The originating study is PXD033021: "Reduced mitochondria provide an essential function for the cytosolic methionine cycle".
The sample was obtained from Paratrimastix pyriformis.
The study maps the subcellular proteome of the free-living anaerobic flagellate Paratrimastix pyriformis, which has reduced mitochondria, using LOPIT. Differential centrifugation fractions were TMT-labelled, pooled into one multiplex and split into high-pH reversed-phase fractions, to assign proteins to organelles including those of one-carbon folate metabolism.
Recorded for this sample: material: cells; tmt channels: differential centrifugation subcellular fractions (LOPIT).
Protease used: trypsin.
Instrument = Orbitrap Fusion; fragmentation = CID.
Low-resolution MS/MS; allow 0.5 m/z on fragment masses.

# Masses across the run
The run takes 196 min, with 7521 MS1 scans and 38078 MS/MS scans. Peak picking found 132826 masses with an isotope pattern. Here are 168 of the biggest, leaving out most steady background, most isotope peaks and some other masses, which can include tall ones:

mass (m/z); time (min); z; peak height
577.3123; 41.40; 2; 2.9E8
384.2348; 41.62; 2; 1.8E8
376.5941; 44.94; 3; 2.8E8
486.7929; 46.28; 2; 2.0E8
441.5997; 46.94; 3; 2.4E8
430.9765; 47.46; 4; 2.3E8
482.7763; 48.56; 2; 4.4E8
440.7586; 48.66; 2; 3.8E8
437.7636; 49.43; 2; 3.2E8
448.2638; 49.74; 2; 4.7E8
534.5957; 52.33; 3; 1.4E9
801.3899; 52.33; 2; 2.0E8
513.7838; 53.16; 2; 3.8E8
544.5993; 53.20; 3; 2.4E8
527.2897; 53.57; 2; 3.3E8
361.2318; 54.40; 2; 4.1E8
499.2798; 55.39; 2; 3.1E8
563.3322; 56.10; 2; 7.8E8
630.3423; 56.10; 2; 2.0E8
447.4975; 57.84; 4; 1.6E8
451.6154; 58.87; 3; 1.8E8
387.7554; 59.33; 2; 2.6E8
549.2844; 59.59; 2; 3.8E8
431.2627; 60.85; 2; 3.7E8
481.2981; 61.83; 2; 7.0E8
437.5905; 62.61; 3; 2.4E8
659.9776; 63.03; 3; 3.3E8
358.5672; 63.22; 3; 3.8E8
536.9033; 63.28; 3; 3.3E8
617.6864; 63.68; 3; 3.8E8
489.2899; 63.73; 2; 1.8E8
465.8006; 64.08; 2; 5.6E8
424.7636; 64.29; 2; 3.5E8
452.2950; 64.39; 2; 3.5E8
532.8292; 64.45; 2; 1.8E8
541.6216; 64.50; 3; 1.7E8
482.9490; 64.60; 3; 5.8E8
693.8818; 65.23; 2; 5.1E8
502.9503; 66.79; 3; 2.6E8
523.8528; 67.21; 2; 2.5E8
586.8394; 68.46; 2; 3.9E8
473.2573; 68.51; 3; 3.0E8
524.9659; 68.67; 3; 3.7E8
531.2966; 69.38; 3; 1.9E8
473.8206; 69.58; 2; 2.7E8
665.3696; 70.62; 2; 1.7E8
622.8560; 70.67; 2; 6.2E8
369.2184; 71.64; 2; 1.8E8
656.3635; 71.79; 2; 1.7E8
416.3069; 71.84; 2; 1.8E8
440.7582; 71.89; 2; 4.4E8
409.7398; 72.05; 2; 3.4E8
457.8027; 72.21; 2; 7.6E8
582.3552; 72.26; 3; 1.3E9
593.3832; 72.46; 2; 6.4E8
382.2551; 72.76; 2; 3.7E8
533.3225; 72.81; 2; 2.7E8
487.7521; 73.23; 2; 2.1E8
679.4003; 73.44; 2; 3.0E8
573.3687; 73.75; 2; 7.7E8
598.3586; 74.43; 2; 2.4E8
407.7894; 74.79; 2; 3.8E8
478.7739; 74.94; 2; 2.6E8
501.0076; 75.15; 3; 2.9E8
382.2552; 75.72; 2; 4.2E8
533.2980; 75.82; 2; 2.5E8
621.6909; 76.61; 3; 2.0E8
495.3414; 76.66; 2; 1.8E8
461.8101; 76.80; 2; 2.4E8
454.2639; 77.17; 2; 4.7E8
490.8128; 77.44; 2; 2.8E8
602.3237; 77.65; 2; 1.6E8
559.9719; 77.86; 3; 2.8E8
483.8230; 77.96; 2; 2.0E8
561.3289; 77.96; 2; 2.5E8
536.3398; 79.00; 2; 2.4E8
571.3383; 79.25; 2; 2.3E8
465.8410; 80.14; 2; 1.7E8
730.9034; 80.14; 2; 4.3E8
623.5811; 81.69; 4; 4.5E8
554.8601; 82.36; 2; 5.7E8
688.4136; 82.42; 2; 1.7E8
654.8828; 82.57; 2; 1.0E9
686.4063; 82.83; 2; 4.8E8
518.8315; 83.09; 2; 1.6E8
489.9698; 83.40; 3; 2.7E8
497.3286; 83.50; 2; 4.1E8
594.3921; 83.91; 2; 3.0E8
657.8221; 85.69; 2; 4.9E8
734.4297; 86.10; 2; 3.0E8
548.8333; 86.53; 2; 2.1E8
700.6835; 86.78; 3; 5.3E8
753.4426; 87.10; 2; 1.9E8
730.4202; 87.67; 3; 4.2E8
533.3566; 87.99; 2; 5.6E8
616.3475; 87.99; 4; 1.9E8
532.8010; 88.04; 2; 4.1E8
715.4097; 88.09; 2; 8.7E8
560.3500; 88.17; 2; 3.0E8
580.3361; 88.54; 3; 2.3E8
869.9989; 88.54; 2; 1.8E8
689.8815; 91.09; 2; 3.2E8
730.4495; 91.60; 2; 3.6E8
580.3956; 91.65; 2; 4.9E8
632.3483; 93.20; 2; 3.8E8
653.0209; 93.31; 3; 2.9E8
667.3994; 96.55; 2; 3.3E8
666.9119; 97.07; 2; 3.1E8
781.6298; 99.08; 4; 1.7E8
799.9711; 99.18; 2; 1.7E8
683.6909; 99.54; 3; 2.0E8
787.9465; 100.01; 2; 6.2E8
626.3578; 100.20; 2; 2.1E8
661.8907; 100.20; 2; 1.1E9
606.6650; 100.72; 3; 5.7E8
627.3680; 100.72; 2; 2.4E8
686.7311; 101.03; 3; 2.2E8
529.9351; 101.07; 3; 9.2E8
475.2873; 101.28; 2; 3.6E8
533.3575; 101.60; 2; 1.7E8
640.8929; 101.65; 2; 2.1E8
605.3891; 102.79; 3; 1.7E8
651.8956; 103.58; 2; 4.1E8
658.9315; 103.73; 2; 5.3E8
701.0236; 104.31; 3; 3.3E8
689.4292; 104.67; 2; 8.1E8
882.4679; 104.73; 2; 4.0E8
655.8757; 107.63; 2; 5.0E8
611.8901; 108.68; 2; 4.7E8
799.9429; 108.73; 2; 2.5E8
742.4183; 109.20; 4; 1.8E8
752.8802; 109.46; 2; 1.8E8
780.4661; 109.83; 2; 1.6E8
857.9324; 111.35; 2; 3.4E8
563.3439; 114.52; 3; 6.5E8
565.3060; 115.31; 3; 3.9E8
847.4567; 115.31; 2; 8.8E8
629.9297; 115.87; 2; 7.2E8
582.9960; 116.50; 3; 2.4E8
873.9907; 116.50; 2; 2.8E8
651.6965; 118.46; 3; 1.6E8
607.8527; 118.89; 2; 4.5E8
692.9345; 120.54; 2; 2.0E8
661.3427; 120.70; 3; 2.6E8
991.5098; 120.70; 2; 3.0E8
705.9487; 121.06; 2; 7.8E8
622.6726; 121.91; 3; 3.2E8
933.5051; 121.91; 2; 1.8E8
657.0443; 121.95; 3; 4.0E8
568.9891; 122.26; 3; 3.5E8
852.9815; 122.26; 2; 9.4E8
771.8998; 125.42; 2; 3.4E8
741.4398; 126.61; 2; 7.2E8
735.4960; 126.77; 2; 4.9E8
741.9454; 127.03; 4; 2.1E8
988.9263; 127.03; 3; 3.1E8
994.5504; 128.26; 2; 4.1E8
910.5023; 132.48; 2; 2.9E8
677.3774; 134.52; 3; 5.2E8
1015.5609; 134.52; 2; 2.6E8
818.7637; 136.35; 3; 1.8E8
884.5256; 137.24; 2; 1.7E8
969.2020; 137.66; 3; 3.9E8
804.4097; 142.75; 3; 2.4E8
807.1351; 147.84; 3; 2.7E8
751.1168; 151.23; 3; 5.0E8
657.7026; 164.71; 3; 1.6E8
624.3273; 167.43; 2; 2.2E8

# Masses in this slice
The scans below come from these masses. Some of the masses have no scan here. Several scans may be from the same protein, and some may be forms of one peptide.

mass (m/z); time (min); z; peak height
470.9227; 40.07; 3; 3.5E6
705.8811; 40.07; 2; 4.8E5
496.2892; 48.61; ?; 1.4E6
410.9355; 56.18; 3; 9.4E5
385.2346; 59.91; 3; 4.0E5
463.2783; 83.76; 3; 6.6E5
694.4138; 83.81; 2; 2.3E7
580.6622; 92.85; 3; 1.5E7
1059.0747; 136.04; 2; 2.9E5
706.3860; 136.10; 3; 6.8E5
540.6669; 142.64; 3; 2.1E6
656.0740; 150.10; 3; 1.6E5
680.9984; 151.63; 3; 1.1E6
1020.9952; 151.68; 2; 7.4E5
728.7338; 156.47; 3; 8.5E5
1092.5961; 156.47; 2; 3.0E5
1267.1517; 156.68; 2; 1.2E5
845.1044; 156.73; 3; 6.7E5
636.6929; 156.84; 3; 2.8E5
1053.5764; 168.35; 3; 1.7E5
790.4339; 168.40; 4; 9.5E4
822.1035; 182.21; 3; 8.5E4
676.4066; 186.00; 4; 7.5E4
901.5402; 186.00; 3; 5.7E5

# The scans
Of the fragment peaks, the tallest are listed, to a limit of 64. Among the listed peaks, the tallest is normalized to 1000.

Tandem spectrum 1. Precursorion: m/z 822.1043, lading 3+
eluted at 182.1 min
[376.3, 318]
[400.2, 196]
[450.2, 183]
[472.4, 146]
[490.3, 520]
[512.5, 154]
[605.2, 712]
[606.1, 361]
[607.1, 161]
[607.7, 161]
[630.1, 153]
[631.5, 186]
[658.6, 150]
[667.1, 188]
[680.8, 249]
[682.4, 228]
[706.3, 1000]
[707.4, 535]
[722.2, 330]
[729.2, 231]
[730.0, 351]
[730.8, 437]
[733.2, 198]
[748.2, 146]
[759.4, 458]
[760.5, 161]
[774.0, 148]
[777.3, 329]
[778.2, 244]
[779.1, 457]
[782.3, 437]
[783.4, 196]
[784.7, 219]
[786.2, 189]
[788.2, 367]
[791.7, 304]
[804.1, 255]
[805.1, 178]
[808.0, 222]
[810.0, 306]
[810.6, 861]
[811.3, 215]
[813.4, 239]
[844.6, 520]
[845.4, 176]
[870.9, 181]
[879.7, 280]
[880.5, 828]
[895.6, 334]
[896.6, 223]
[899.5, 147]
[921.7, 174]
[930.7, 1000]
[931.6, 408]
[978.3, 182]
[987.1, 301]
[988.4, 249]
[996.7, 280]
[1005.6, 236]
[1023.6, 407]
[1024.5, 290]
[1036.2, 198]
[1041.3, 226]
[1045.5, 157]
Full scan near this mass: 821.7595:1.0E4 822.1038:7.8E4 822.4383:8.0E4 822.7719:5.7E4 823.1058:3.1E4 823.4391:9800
Best candidate: (+229.16)-YGQGFLQW(+3.99)FVDLATDNK(+229.16)
P(correct): 85%
Lower-ranked matches: -
Identified fragments: {"376.3": "y1", "450.2": "b2", "472.4": "y2-H2O", "490.3": "y2", "605.2": "y3", "606.1": "y3 iso1", "680.8": "b9++", "706.3": "y4", "707.4": "y4 iso1", "730.8": "b10++", "777.3": "y5", "779.1": "b11-H2O++", "782.3": "b5", "783.4": "b5 iso1", "788.2": "b11++", "844.6": "b12++", "895.6": "b6", "896.6": "b6 iso1", "930.7": "b14++", "1005.6": "y7", "1023.6": "b7", "1024.5": "b7 iso1"}

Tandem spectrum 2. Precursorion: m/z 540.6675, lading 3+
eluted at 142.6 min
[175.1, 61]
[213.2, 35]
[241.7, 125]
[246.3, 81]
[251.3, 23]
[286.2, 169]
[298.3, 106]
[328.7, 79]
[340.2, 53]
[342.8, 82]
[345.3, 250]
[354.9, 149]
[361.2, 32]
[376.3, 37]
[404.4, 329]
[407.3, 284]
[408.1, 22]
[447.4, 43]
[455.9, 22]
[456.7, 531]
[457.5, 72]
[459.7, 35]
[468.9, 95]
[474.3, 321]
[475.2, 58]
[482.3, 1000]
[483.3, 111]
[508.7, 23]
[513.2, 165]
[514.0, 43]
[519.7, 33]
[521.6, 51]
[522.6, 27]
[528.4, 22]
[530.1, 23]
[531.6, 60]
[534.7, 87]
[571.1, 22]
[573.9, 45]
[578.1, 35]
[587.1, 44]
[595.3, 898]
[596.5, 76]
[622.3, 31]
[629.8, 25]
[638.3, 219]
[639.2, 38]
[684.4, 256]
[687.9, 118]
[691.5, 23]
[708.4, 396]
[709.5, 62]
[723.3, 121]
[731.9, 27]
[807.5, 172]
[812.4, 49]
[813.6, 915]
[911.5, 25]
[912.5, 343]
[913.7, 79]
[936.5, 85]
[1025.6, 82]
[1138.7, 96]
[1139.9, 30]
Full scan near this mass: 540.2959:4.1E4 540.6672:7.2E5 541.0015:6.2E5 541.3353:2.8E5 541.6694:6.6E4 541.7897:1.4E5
Best candidate: (+229.16)-MLPIEVLLHVAR
P(correct): 99%
Lower-ranked matches: -
Identified fragments: {"175.1": "y1", "241.7": "y4++", "246.3": "y2", "286.2": "b3++", "298.3": "y5++", "342.8": "b4++", "345.3": "y3", "354.9": "y6++", "361.2": "b1", "404.4": "y7++", "407.3": "b5++", "456.7": "b6++", "459.7": "y8-H2O++", "468.9": "y8++", "474.3": "b2", "475.2": "b2 iso1", "482.3": "y4", "483.3": "y4 iso1", "513.2": "b7++", "534.7": "precursor-H2O+++", "573.9": "y10++", "595.3": "y5", "596.5": "y5 iso1", "638.3": "b9++", "684.4": "b4", "687.9": "b10++", "708.4": "y6", "709.5": "y6 iso1", "723.3": "b11++", "807.5": "y7", "813.6": "b5", "912.5": "b6", "936.5": "y8", "1025.6": "b7", "1138.7": "b8", "1139.9": "b8 iso1"}

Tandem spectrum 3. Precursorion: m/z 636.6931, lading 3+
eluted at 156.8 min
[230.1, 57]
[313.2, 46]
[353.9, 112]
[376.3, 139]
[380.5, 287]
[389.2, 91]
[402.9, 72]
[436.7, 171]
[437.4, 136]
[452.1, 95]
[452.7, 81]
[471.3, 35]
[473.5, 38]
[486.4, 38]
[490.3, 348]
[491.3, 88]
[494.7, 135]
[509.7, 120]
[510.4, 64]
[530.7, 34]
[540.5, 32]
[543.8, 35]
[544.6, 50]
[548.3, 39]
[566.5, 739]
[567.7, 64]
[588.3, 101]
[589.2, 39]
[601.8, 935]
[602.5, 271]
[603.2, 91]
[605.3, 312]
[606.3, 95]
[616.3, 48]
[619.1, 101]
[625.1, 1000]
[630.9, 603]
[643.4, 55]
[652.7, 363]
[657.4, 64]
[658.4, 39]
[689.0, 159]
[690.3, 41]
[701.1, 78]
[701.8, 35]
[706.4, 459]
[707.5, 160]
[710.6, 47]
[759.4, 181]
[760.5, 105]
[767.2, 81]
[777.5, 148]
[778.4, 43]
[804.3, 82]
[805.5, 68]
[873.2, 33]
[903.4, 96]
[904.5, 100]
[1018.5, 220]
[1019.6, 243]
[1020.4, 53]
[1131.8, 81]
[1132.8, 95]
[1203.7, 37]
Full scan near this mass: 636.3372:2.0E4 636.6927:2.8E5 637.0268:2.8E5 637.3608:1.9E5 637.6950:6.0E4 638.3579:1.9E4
Compared with scan 1, this peptide measures about 556.23 Da lighter. Recurring here: that scan's y1, y2, y3, y4 and y5. Moved by the same mass, divided by the ion's charge: that scan's b11++ to 509.7 (b6++ here), b12++ to 566.5 (b7++ here), b14++ to 652.7 (b9++ here).
Best candidate: (+229.16)-LQWFVDLATDNK(+229.16)
P(correct): 99%
Lower-ranked matches: -
Identified fragments: {"353.9": "y4++", "376.3": "y1", "389.2": "y5++", "436.7": "y6-H2O++", "471.3": "b2", "490.3": "y2", "491.3": "y2 iso1", "509.7": "b6++", "543.8": "y8-H2O++", "566.5": "b7++", "588.3": "y3-NH3", "589.2": "y3-NH3 iso1", "601.8": "b8++", "605.3": "y3", "606.3": "y3 iso1", "630.9": "precursor-H2O+++", "643.4": "b9-H2O++", "652.7": "b9++", "657.4": "b3", "706.4": "y4", "707.5": "y4 iso1", "759.4": "y5-H2O", "760.5": "y5-H2O iso1", "767.2": "b11++", "777.5": "y5", "778.4": "y5 iso1", "804.3": "b4", "903.4": "b5", "1018.5": "b6", "1131.8": "b7"}

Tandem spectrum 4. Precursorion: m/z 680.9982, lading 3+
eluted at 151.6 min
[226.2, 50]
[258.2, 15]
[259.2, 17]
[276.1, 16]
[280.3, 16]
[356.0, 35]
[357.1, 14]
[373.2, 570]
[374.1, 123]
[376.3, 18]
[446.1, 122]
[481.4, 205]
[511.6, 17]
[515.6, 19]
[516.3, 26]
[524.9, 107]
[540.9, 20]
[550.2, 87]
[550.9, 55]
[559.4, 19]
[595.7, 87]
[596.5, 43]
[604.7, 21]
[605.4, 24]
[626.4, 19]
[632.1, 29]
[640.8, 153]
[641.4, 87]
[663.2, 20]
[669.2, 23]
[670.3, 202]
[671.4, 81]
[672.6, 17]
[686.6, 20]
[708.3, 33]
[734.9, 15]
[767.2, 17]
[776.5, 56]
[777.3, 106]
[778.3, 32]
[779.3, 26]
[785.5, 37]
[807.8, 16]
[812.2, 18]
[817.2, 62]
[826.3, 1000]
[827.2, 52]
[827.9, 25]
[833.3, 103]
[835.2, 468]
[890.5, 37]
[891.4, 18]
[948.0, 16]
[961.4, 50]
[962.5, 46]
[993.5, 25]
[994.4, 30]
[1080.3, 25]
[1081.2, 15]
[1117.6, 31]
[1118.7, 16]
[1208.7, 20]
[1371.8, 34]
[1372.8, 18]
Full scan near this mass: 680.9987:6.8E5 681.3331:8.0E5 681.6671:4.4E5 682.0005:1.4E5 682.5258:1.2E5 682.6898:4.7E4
Best candidate: (+229.16)-DVFADIASC(+57.02)YPTVPQE
P(correct): 99%
Lower-ranked matches: -
Identified fragments: {"276.1": "y2", "356.0": "y3-NH3", "373.2": "y3", "374.1": "y3 iso1", "481.4": "b7++", "524.9": "b8++", "595.7": "b9-H2O++", "604.7": "b9++", "670.3": "y6", "671.4": "y6 iso1", "776.5": "b12-H2O++", "777.3": "b5", "778.3": "b5 iso1", "785.5": "b12++", "826.3": "b13-H2O++", "833.3": "y7", "835.2": "b13++", "890.5": "b6", "891.4": "b6 iso1", "961.4": "b7", "993.5": "y8", "1080.3": "y9", "1081.2": "y9 iso1"}

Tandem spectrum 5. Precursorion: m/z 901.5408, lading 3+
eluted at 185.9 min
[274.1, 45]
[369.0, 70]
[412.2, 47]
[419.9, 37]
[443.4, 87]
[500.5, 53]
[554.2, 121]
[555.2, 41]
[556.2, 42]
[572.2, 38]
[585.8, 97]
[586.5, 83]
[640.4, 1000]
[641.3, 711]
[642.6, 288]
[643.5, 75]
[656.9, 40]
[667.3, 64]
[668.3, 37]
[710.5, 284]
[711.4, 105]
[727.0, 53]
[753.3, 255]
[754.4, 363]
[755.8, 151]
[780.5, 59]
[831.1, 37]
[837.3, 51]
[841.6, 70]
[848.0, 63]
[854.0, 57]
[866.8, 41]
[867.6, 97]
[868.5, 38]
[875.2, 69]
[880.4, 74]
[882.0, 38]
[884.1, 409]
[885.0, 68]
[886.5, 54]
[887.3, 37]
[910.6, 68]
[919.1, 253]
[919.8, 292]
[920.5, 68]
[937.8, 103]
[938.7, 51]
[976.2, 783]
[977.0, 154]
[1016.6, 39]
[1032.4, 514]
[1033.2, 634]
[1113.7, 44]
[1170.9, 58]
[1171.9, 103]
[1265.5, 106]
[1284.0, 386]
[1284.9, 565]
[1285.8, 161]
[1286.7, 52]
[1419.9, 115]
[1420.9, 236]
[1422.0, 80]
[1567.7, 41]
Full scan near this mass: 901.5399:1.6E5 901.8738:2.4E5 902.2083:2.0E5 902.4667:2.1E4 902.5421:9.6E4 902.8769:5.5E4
Best candidate: (+229.16)-VGAITTLLDGLPADQAALLPVGLVR
P(correct): 90%
Lower-ranked matches: -
Identified fragments: {"274.1": "y2", "443.4": "b7++", "585.8": "b10++", "640.4": "y6", "642.6": "b11++", "710.5": "y14++", "753.3": "y7", "754.4": "b6-H2O", "848.0": "b15++", "866.8": "y8", "867.6": "b7-H2O", "868.5": "b7-H2O iso1", "919.1": "b17++", "937.8": "y9", "938.7": "y9 iso1", "1016.6": "y20++", "1032.4": "b19++", "1113.7": "b9", "1170.9": "b10", "1284.0": "b11", "1419.9": "y14"}

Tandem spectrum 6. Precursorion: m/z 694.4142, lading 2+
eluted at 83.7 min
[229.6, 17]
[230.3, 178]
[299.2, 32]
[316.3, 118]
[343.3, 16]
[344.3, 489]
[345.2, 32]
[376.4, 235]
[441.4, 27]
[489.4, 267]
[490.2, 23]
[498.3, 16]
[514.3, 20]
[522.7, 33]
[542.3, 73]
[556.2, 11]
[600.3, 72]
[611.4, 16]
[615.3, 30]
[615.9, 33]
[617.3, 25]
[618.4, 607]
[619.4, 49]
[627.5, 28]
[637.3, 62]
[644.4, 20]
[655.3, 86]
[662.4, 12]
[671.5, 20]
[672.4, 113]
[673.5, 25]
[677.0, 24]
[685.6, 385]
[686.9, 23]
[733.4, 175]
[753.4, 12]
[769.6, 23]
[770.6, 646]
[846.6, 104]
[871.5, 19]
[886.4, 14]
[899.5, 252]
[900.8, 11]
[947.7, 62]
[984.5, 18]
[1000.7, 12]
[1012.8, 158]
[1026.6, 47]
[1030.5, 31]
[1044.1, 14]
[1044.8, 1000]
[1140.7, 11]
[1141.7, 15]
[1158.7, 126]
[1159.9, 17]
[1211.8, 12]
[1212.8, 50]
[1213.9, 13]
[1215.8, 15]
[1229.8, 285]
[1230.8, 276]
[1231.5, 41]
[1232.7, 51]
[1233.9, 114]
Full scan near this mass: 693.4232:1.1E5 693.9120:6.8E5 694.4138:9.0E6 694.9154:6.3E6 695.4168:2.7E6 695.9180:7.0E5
Best candidate: (+229.16)-NPTLDEIK(+229.16)
P(correct): 99%
Lower-ranked matches: -
Identified fragments: {"316.3": "a1", "344.3": "b1", "376.4": "y1", "441.4": "b2", "489.4": "y2", "490.2": "y2 iso1", "542.3": "b3", "600.3": "y3-H2O", "618.4": "y3", "619.4": "y3 iso1", "627.5": "a4", "637.3": "b4-H2O", "655.3": "b4", "685.6": "precursor-H2O++", "733.4": "y4", "770.6": "b5", "846.6": "y5", "899.5": "b6", "947.7": "y6", "1012.8": "b7", "1026.6": "y7-H2O", "1044.8": "y7"}

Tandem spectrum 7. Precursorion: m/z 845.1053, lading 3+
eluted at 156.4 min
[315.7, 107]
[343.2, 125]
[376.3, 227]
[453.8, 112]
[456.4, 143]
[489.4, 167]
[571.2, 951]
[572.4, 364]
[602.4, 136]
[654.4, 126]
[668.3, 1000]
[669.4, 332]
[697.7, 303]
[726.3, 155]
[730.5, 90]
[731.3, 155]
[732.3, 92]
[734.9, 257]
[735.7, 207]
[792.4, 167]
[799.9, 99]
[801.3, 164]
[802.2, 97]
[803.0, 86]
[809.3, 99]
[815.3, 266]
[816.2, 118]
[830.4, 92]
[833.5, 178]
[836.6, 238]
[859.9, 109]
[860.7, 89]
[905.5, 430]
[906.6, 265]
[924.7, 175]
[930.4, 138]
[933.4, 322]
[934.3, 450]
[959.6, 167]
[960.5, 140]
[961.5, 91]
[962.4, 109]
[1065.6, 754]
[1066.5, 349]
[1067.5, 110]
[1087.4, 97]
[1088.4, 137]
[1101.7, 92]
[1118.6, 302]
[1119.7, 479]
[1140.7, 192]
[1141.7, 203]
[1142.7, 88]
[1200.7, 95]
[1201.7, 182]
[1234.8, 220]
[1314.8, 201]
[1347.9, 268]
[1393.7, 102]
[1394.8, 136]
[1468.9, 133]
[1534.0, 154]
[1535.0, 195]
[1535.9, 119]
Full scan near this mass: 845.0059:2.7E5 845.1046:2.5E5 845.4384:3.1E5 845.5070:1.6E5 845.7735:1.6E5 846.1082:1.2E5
Best candidate: (+229.16)-SIAGSFLC(+57.02)PSGSPLDFPPLEGR
P(correct): 90%
Lower-ranked matches: -
Identified fragments: {"571.2": "y5", "572.4": "y5 iso1", "668.3": "y6", "669.4": "y6 iso1", "697.7": "b12++", "734.9": "y14++", "792.4": "b6", "815.3": "y7", "816.2": "y7 iso1", "859.9": "b15++", "905.5": "b7", "906.6": "b7 iso1", "924.7": "b16-H2O++", "930.4": "y8", "933.4": "b16++", "1065.6": "b8", "1066.5": "b8 iso1", "1087.4": "b19++", "1140.7": "y10", "1393.7": "b12", "1468.9": "y14"}

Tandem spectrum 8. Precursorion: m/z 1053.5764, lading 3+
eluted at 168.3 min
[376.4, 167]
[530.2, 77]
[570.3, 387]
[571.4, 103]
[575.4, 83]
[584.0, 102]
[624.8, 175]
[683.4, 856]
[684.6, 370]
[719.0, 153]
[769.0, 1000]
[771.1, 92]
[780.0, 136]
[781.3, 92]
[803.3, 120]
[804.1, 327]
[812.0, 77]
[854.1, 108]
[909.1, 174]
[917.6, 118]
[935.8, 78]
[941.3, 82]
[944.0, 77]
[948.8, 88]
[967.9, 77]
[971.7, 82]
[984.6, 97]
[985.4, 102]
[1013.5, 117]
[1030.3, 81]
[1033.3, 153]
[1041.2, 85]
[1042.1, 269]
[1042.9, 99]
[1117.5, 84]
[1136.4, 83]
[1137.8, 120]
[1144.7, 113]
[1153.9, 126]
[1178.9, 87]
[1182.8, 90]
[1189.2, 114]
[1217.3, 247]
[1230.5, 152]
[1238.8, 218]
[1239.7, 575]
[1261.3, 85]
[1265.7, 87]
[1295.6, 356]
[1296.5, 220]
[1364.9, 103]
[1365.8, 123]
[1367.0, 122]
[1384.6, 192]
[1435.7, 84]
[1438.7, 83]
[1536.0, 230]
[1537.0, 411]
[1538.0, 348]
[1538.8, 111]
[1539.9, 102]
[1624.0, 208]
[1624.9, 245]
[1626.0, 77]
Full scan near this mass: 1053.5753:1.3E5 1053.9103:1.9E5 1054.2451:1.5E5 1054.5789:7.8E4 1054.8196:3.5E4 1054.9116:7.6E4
Best candidate: (+229.16)-YMGVVEGNSVVATSPPIEFVGILPGIQR
P(correct): 90%
Lower-ranked matches: -
Identified fragments: {"570.3": "y5", "571.4": "y5 iso1", "683.4": "y6", "812.0": "y15++", "935.8": "y9-NH3", "1144.7": "b20-H2O++", "1153.9": "b20++", "1238.8": "b22++", "1265.7": "b10", "1295.6": "b23++", "1364.9": "b11", "1435.7": "b12", "1438.7": "y13", "1536.0": "y14", "1537.0": "b13", "1538.0": "b13 iso1", "1624.0": "b14", "1624.9": "b14 iso1"}

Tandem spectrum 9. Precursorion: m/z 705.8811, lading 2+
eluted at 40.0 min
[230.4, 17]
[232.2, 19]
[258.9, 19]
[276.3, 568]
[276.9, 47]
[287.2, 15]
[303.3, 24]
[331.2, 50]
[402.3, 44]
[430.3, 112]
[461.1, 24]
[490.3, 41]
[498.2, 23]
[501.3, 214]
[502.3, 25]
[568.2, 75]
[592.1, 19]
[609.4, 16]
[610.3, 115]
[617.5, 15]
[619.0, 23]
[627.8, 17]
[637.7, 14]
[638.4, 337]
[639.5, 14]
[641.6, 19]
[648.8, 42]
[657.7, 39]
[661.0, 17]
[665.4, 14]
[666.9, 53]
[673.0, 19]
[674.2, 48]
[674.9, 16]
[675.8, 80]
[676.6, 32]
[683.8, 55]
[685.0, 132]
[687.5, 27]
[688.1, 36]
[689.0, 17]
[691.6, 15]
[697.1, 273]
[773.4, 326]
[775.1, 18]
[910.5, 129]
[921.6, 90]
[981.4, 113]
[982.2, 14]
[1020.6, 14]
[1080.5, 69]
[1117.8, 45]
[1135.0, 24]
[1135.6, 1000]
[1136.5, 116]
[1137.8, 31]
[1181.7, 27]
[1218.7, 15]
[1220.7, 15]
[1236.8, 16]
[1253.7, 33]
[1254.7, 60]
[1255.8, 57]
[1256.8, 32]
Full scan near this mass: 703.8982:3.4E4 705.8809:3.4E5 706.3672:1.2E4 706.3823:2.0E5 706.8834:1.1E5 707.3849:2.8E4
Best candidate: (+229.16)-TVAHPGEVDTR
P(correct): 99%
Lower-ranked matches: -
Identified fragments: {"276.3": "y2", "303.3": "a1", "331.2": "b1", "402.3": "a2", "430.3": "b2", "490.3": "y4", "501.3": "b3", "502.3": "b3 iso1", "610.3": "a4 or b10-H2O++", "638.4": "b4", "639.5": "b4 iso1", "697.1": "precursor-H2O++", "773.4": "y7", "910.5": "y8", "921.6": "b7", "981.4": "y9", "1020.6": "b8", "1080.5": "y10", "1135.6": "b9", "1136.5": "b9 iso1"}

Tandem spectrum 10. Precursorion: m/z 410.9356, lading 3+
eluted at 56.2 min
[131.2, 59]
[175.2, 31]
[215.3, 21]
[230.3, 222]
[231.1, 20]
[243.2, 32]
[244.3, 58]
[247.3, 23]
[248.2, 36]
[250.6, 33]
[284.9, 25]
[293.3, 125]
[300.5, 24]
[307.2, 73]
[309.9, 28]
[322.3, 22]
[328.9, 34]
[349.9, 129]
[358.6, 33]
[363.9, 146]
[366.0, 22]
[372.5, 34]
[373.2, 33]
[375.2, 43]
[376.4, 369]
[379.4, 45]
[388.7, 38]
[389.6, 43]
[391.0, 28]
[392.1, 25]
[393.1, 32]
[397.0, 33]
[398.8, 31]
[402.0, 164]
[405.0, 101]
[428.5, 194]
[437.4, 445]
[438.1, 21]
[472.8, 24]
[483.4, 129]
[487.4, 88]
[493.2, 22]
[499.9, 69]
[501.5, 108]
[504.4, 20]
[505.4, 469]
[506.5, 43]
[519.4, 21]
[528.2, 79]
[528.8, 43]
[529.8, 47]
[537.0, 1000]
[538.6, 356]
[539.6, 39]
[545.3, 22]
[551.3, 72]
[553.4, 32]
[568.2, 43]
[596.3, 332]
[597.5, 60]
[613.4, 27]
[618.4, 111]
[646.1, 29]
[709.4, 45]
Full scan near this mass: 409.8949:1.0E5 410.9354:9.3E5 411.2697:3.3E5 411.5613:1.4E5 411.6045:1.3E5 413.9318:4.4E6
Best candidate: (+229.16)-RGGLLEK(+229.16)
P(correct): 90%
Lower-ranked matches: -
Identified fragments: {"363.9": "b5++", "376.4": "y1", "405.0": "precursor-H2O+++", "428.5": "b6++", "483.4": "b3-NH3", "487.4": "y2-H2O", "505.4": "y2", "506.5": "y2 iso1", "613.4": "b4", "618.4": "y3"}

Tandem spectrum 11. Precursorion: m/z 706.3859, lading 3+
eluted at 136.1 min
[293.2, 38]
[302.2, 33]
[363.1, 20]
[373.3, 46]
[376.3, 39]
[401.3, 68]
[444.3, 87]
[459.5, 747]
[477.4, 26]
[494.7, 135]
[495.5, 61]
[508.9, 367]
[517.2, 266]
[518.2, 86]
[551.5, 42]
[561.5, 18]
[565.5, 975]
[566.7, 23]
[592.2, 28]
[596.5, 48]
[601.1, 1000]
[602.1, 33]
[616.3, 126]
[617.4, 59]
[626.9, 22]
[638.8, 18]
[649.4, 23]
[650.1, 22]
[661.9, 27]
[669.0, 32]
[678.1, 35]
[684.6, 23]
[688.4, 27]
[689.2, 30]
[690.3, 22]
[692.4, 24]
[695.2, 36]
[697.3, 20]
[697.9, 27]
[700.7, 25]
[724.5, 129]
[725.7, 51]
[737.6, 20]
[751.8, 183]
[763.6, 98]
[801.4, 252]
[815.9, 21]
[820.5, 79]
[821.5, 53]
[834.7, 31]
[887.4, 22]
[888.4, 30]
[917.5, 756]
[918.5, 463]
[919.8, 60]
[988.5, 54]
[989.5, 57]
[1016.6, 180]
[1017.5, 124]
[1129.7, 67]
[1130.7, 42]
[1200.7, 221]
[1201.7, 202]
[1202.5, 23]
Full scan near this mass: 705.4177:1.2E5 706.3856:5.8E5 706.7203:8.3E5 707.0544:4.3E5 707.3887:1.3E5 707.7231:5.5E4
Best candidate: (+229.16)-IGPVQYEIAPGFVPNMR
P(correct): 99%
Lower-ranked matches: -
Identified fragments: {"444.3": "b6++", "459.5": "y8++", "494.7": "y9++", "508.9": "b7++", "517.2": "y4", "518.2": "y4 iso1", "551.5": "y10++", "565.5": "b8++", "596.5": "b4", "601.1": "b9++", "616.3": "y5", "617.4": "y5 iso1", "649.4": "b10++", "678.1": "b11++", "724.5": "b5", "725.7": "b5 iso1", "751.8": "b12++", "763.6": "y6", "801.4": "b13++", "820.5": "y7", "821.5": "y7 iso1", "917.5": "y8", "918.5": "y8 iso1", "988.5": "y9", "1016.6": "b7", "1017.5": "b7 iso1", "1129.7": "b8", "1130.7": "b8 iso1", "1200.7": "b9", "1201.7": "b9 iso1"}

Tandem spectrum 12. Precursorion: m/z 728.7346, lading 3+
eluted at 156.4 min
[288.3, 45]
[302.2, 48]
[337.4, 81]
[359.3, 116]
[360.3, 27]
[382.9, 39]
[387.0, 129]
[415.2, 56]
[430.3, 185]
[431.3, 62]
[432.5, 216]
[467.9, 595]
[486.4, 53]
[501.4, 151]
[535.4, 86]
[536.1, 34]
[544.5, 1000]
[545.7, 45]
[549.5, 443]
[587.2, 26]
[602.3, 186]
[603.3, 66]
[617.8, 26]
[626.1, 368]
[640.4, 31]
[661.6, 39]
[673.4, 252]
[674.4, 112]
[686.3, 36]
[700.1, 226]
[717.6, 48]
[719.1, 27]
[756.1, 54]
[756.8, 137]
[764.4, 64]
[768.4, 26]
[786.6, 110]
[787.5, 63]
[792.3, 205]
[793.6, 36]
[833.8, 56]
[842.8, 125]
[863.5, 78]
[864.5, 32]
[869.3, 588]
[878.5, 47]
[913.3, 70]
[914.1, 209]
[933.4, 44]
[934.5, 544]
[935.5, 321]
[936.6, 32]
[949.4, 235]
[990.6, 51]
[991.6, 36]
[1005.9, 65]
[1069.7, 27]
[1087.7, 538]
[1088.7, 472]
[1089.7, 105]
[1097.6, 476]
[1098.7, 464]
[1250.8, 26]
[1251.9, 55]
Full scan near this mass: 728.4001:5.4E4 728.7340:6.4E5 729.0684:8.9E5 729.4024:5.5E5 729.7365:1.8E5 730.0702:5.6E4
Best candidate: (+229.16)-INFC(+57.02)VAYPGFIATAAALR
P(correct): 99%
Lower-ranked matches: -
Identified fragments: {"288.3": "y2", "337.4": "y7++", "359.3": "y3", "360.3": "y3 iso1", "430.3": "y4", "431.3": "y4 iso1", "432.5": "b5++", "501.4": "y5", "535.4": "y11-H2O++", "544.5": "y11++", "549.5": "b7++", "602.3": "y6", "603.3": "y6 iso1", "626.1": "y12++ or b9++", "661.6": "y13++", "673.4": "y7", "674.4": "y7 iso1", "700.1": "b10++", "756.8": "b11++", "764.4": "b4", "768.4": "y8-H2O", "786.6": "y8", "787.5": "y8 iso1", "792.3": "b12++", "842.8": "b13++", "863.5": "b5", "933.4": "y9", "934.5": "b6", "935.5": "b6 iso1", "949.4": "b16++", "990.6": "y10", "991.6": "y10 iso1", "1087.7": "y11", "1088.7": "y11 iso1", "1097.6": "b7", "1250.8": "y12"}

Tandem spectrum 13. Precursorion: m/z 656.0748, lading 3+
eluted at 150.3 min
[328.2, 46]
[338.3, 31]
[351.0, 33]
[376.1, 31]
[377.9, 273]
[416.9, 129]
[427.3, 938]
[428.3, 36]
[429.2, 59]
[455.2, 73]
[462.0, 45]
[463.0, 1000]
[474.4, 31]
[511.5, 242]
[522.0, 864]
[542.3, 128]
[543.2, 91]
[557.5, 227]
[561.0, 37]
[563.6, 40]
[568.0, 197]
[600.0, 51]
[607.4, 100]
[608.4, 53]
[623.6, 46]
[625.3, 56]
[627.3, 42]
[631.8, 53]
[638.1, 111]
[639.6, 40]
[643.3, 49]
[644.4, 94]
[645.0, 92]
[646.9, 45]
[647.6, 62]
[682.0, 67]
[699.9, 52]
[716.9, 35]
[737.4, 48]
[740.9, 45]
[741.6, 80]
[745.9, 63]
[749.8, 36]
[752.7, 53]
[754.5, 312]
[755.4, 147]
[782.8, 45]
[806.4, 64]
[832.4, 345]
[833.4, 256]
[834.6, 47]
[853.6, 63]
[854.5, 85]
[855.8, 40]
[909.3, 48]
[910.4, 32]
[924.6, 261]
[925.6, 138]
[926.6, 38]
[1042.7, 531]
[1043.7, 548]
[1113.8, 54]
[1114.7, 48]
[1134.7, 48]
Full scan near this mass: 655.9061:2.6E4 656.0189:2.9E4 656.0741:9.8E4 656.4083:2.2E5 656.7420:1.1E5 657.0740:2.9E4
Best candidate: (+229.16)-QALLVVAPLPAGLVGYR
P(correct): 99%
Lower-ranked matches: -
Identified fragments: {"338.3": "y2", "377.9": "b5++", "416.9": "y8++", "427.3": "b6++", "429.2": "b2", "463.0": "b7++", "511.5": "b8++", "522.0": "y10++", "542.3": "b3", "557.5": "y11++", "568.0": "b9++", "607.4": "y5", "754.5": "b5", "755.4": "b5 iso1", "832.4": "y8", "853.6": "b6", "924.6": "b7", "925.6": "b7 iso1", "1042.7": "y10", "1134.7": "b9"}

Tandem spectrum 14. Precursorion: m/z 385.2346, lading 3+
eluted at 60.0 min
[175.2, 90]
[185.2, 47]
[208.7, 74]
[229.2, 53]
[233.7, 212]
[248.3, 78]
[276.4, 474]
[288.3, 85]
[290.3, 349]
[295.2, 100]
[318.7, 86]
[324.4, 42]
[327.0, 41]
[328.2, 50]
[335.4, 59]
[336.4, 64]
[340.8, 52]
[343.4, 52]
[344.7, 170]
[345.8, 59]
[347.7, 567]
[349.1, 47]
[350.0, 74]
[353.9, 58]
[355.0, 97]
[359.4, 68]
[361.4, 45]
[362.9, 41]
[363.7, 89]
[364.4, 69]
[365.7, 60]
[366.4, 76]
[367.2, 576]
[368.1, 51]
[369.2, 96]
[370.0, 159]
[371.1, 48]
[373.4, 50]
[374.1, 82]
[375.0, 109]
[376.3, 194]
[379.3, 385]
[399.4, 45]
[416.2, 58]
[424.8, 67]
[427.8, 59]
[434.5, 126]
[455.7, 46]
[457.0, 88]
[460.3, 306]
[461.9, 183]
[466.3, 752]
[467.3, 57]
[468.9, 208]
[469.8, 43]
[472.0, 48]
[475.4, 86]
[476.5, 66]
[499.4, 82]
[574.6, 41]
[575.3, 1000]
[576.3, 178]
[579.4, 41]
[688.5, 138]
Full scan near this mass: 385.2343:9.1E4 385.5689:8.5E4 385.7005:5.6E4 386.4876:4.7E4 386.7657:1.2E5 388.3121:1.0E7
Best candidate: (+229.16)-HVLDATLR
P(correct): 99%
Lower-ranked matches: -
Identified fragments: {"175.2": "y1", "233.7": "b2++", "288.3": "y2", "290.3": "b3++", "344.7": "y6++", "347.7": "b4++", "367.2": "b1", "368.1": "b1 iso1", "379.3": "precursor-H2O+++", "460.3": "y4", "466.3": "b2", "467.3": "b2 iso1", "575.3": "y5", "576.3": "y5 iso1", "579.4": "b3", "688.5": "y6"}

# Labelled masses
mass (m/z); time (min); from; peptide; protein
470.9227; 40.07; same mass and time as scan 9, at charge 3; (+229.16)-TVAHPGEVDTR; Farnesyl pyrophosphate synthase (A0ABQ8URN1)
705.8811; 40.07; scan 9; (+229.16)-TVAHPGEVDTR; Farnesyl pyrophosphate synthase (A0ABQ8URN1)
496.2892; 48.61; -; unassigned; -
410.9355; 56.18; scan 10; (+229.16)-RGGLLEK(+229.16); Short chain dehydrogenase (A0ABQ8UN79)
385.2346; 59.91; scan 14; (+229.16)-HVLDATLR; Anaphase-promoting complex subunit 1 (A0ABQ8UMV7)
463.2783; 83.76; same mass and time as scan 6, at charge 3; (+229.16)-NPTLDEIK(+229.16); Uncharacterized protein (A0ABQ8UJ80)
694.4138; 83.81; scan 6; (+229.16)-NPTLDEIK(+229.16); Uncharacterized protein (A0ABQ8UJ80)
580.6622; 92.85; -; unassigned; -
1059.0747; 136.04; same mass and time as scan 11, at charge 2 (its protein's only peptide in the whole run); (+229.16)-IGPVQYEIAPGFVPNMR; RNA-splicing ligase RtcB homolog (A0ABQ8UI47) (rests on one peptide)
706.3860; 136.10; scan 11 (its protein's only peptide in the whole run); (+229.16)-IGPVQYEIAPGFVPNMR; RNA-splicing ligase RtcB homolog (A0ABQ8UI47) (rests on one peptide)
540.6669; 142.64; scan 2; (+229.16)-MLPIEVLLHVAR; Short chain dehydrogenase (A0ABQ8UN79)
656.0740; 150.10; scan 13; (+229.16)-QALLVVAPLPAGLVGYR; Anaphase-promoting complex subunit 1 (A0ABQ8UMV7)
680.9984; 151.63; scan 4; (+229.16)-DVFADIASC(+57.02)YPTVPQE; TIGR02452 family protein (A0ABQ8UHX8)
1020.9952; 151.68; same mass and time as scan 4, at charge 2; (+229.16)-DVFADIASC(+57.02)YPTVPQE; TIGR02452 family protein (A0ABQ8UHX8)
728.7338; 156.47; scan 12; (+229.16)-INFC(+57.02)VAYPGFIATAAALR; Short chain dehydrogenase (A0ABQ8UN79)
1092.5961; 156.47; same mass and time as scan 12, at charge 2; (+229.16)-INFC(+57.02)VAYPGFIATAAALR; Short chain dehydrogenase (A0ABQ8UN79)
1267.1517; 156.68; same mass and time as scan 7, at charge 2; (+229.16)-SIAGSFLC(+57.02)PSGSPLDFPPLEGR; TIGR02452 family protein (A0ABQ8UHX8)
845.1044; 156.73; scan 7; (+229.16)-SIAGSFLC(+57.02)PSGSPLDFPPLEGR; TIGR02452 family protein (A0ABQ8UHX8)
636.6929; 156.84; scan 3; (+229.16)-LQWFVDLATDNK(+229.16); Uncharacterized protein (A0ABQ8UJ80)
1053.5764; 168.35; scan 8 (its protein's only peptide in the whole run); (+229.16)-YMGVVEGNSVVATSPPIEFVGILPGIQR; Trafficking protein particle complex subunit 13 (A0ABQ8UNB9) (rests on one peptide)
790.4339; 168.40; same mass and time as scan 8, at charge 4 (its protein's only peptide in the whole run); (+229.16)-YMGVVEGNSVVATSPPIEFVGILPGIQR; Trafficking protein particle complex subunit 13 (A0ABQ8UNB9) (rests on one peptide)
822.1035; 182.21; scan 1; (+229.16)-YGQGFLQW(+3.99)FVDLATDNK(+229.16); Uncharacterized protein (A0ABQ8UJ80)
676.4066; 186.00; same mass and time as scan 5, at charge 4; (+229.16)-VGAITTLLDGLPADQAALLPVGLVR; Farnesyl pyrophosphate synthase (A0ABQ8URN1)
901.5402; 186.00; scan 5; (+229.16)-VGAITTLLDGLPADQAALLPVGLVR; Farnesyl pyrophosphate synthase (A0ABQ8URN1)

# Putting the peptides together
- Scans 1, 3 and 6: 3 peptides of Uncharacterized protein (PAPYR_4804, A0ABQ8UJ80). These scans cover residues 115-122 and 125-141 of its 271 residues.
- Scans 2, 10 and 12: 3 peptides of Short chain dehydrogenase (PAPYR_3278, A0ABQ8UN79). These scans cover residues 1-12, 75-81 and 220-237 of its 317 residues.
- Scans 4 and 7: 2 peptides of TIGR02452 family protein (PAPYR_5793, A0ABQ8UHX8). These scans cover residues 53-74 and 287-302 of its 302 residues.
- Scans 5 and 9: 2 peptides of Farnesyl pyrophosphate synthase (PAPYR_1930, A0ABQ8URN1). These scans cover residues 354-378 and 624-634 of its 796 residues.
- Scans 13 and 14: 2 peptides of Anaphase-promoting complex subunit 1 (PAPYR_3127, A0ABQ8UMV7). These scans cover residues 516-523 and 1367-1383 of its 1737 residues.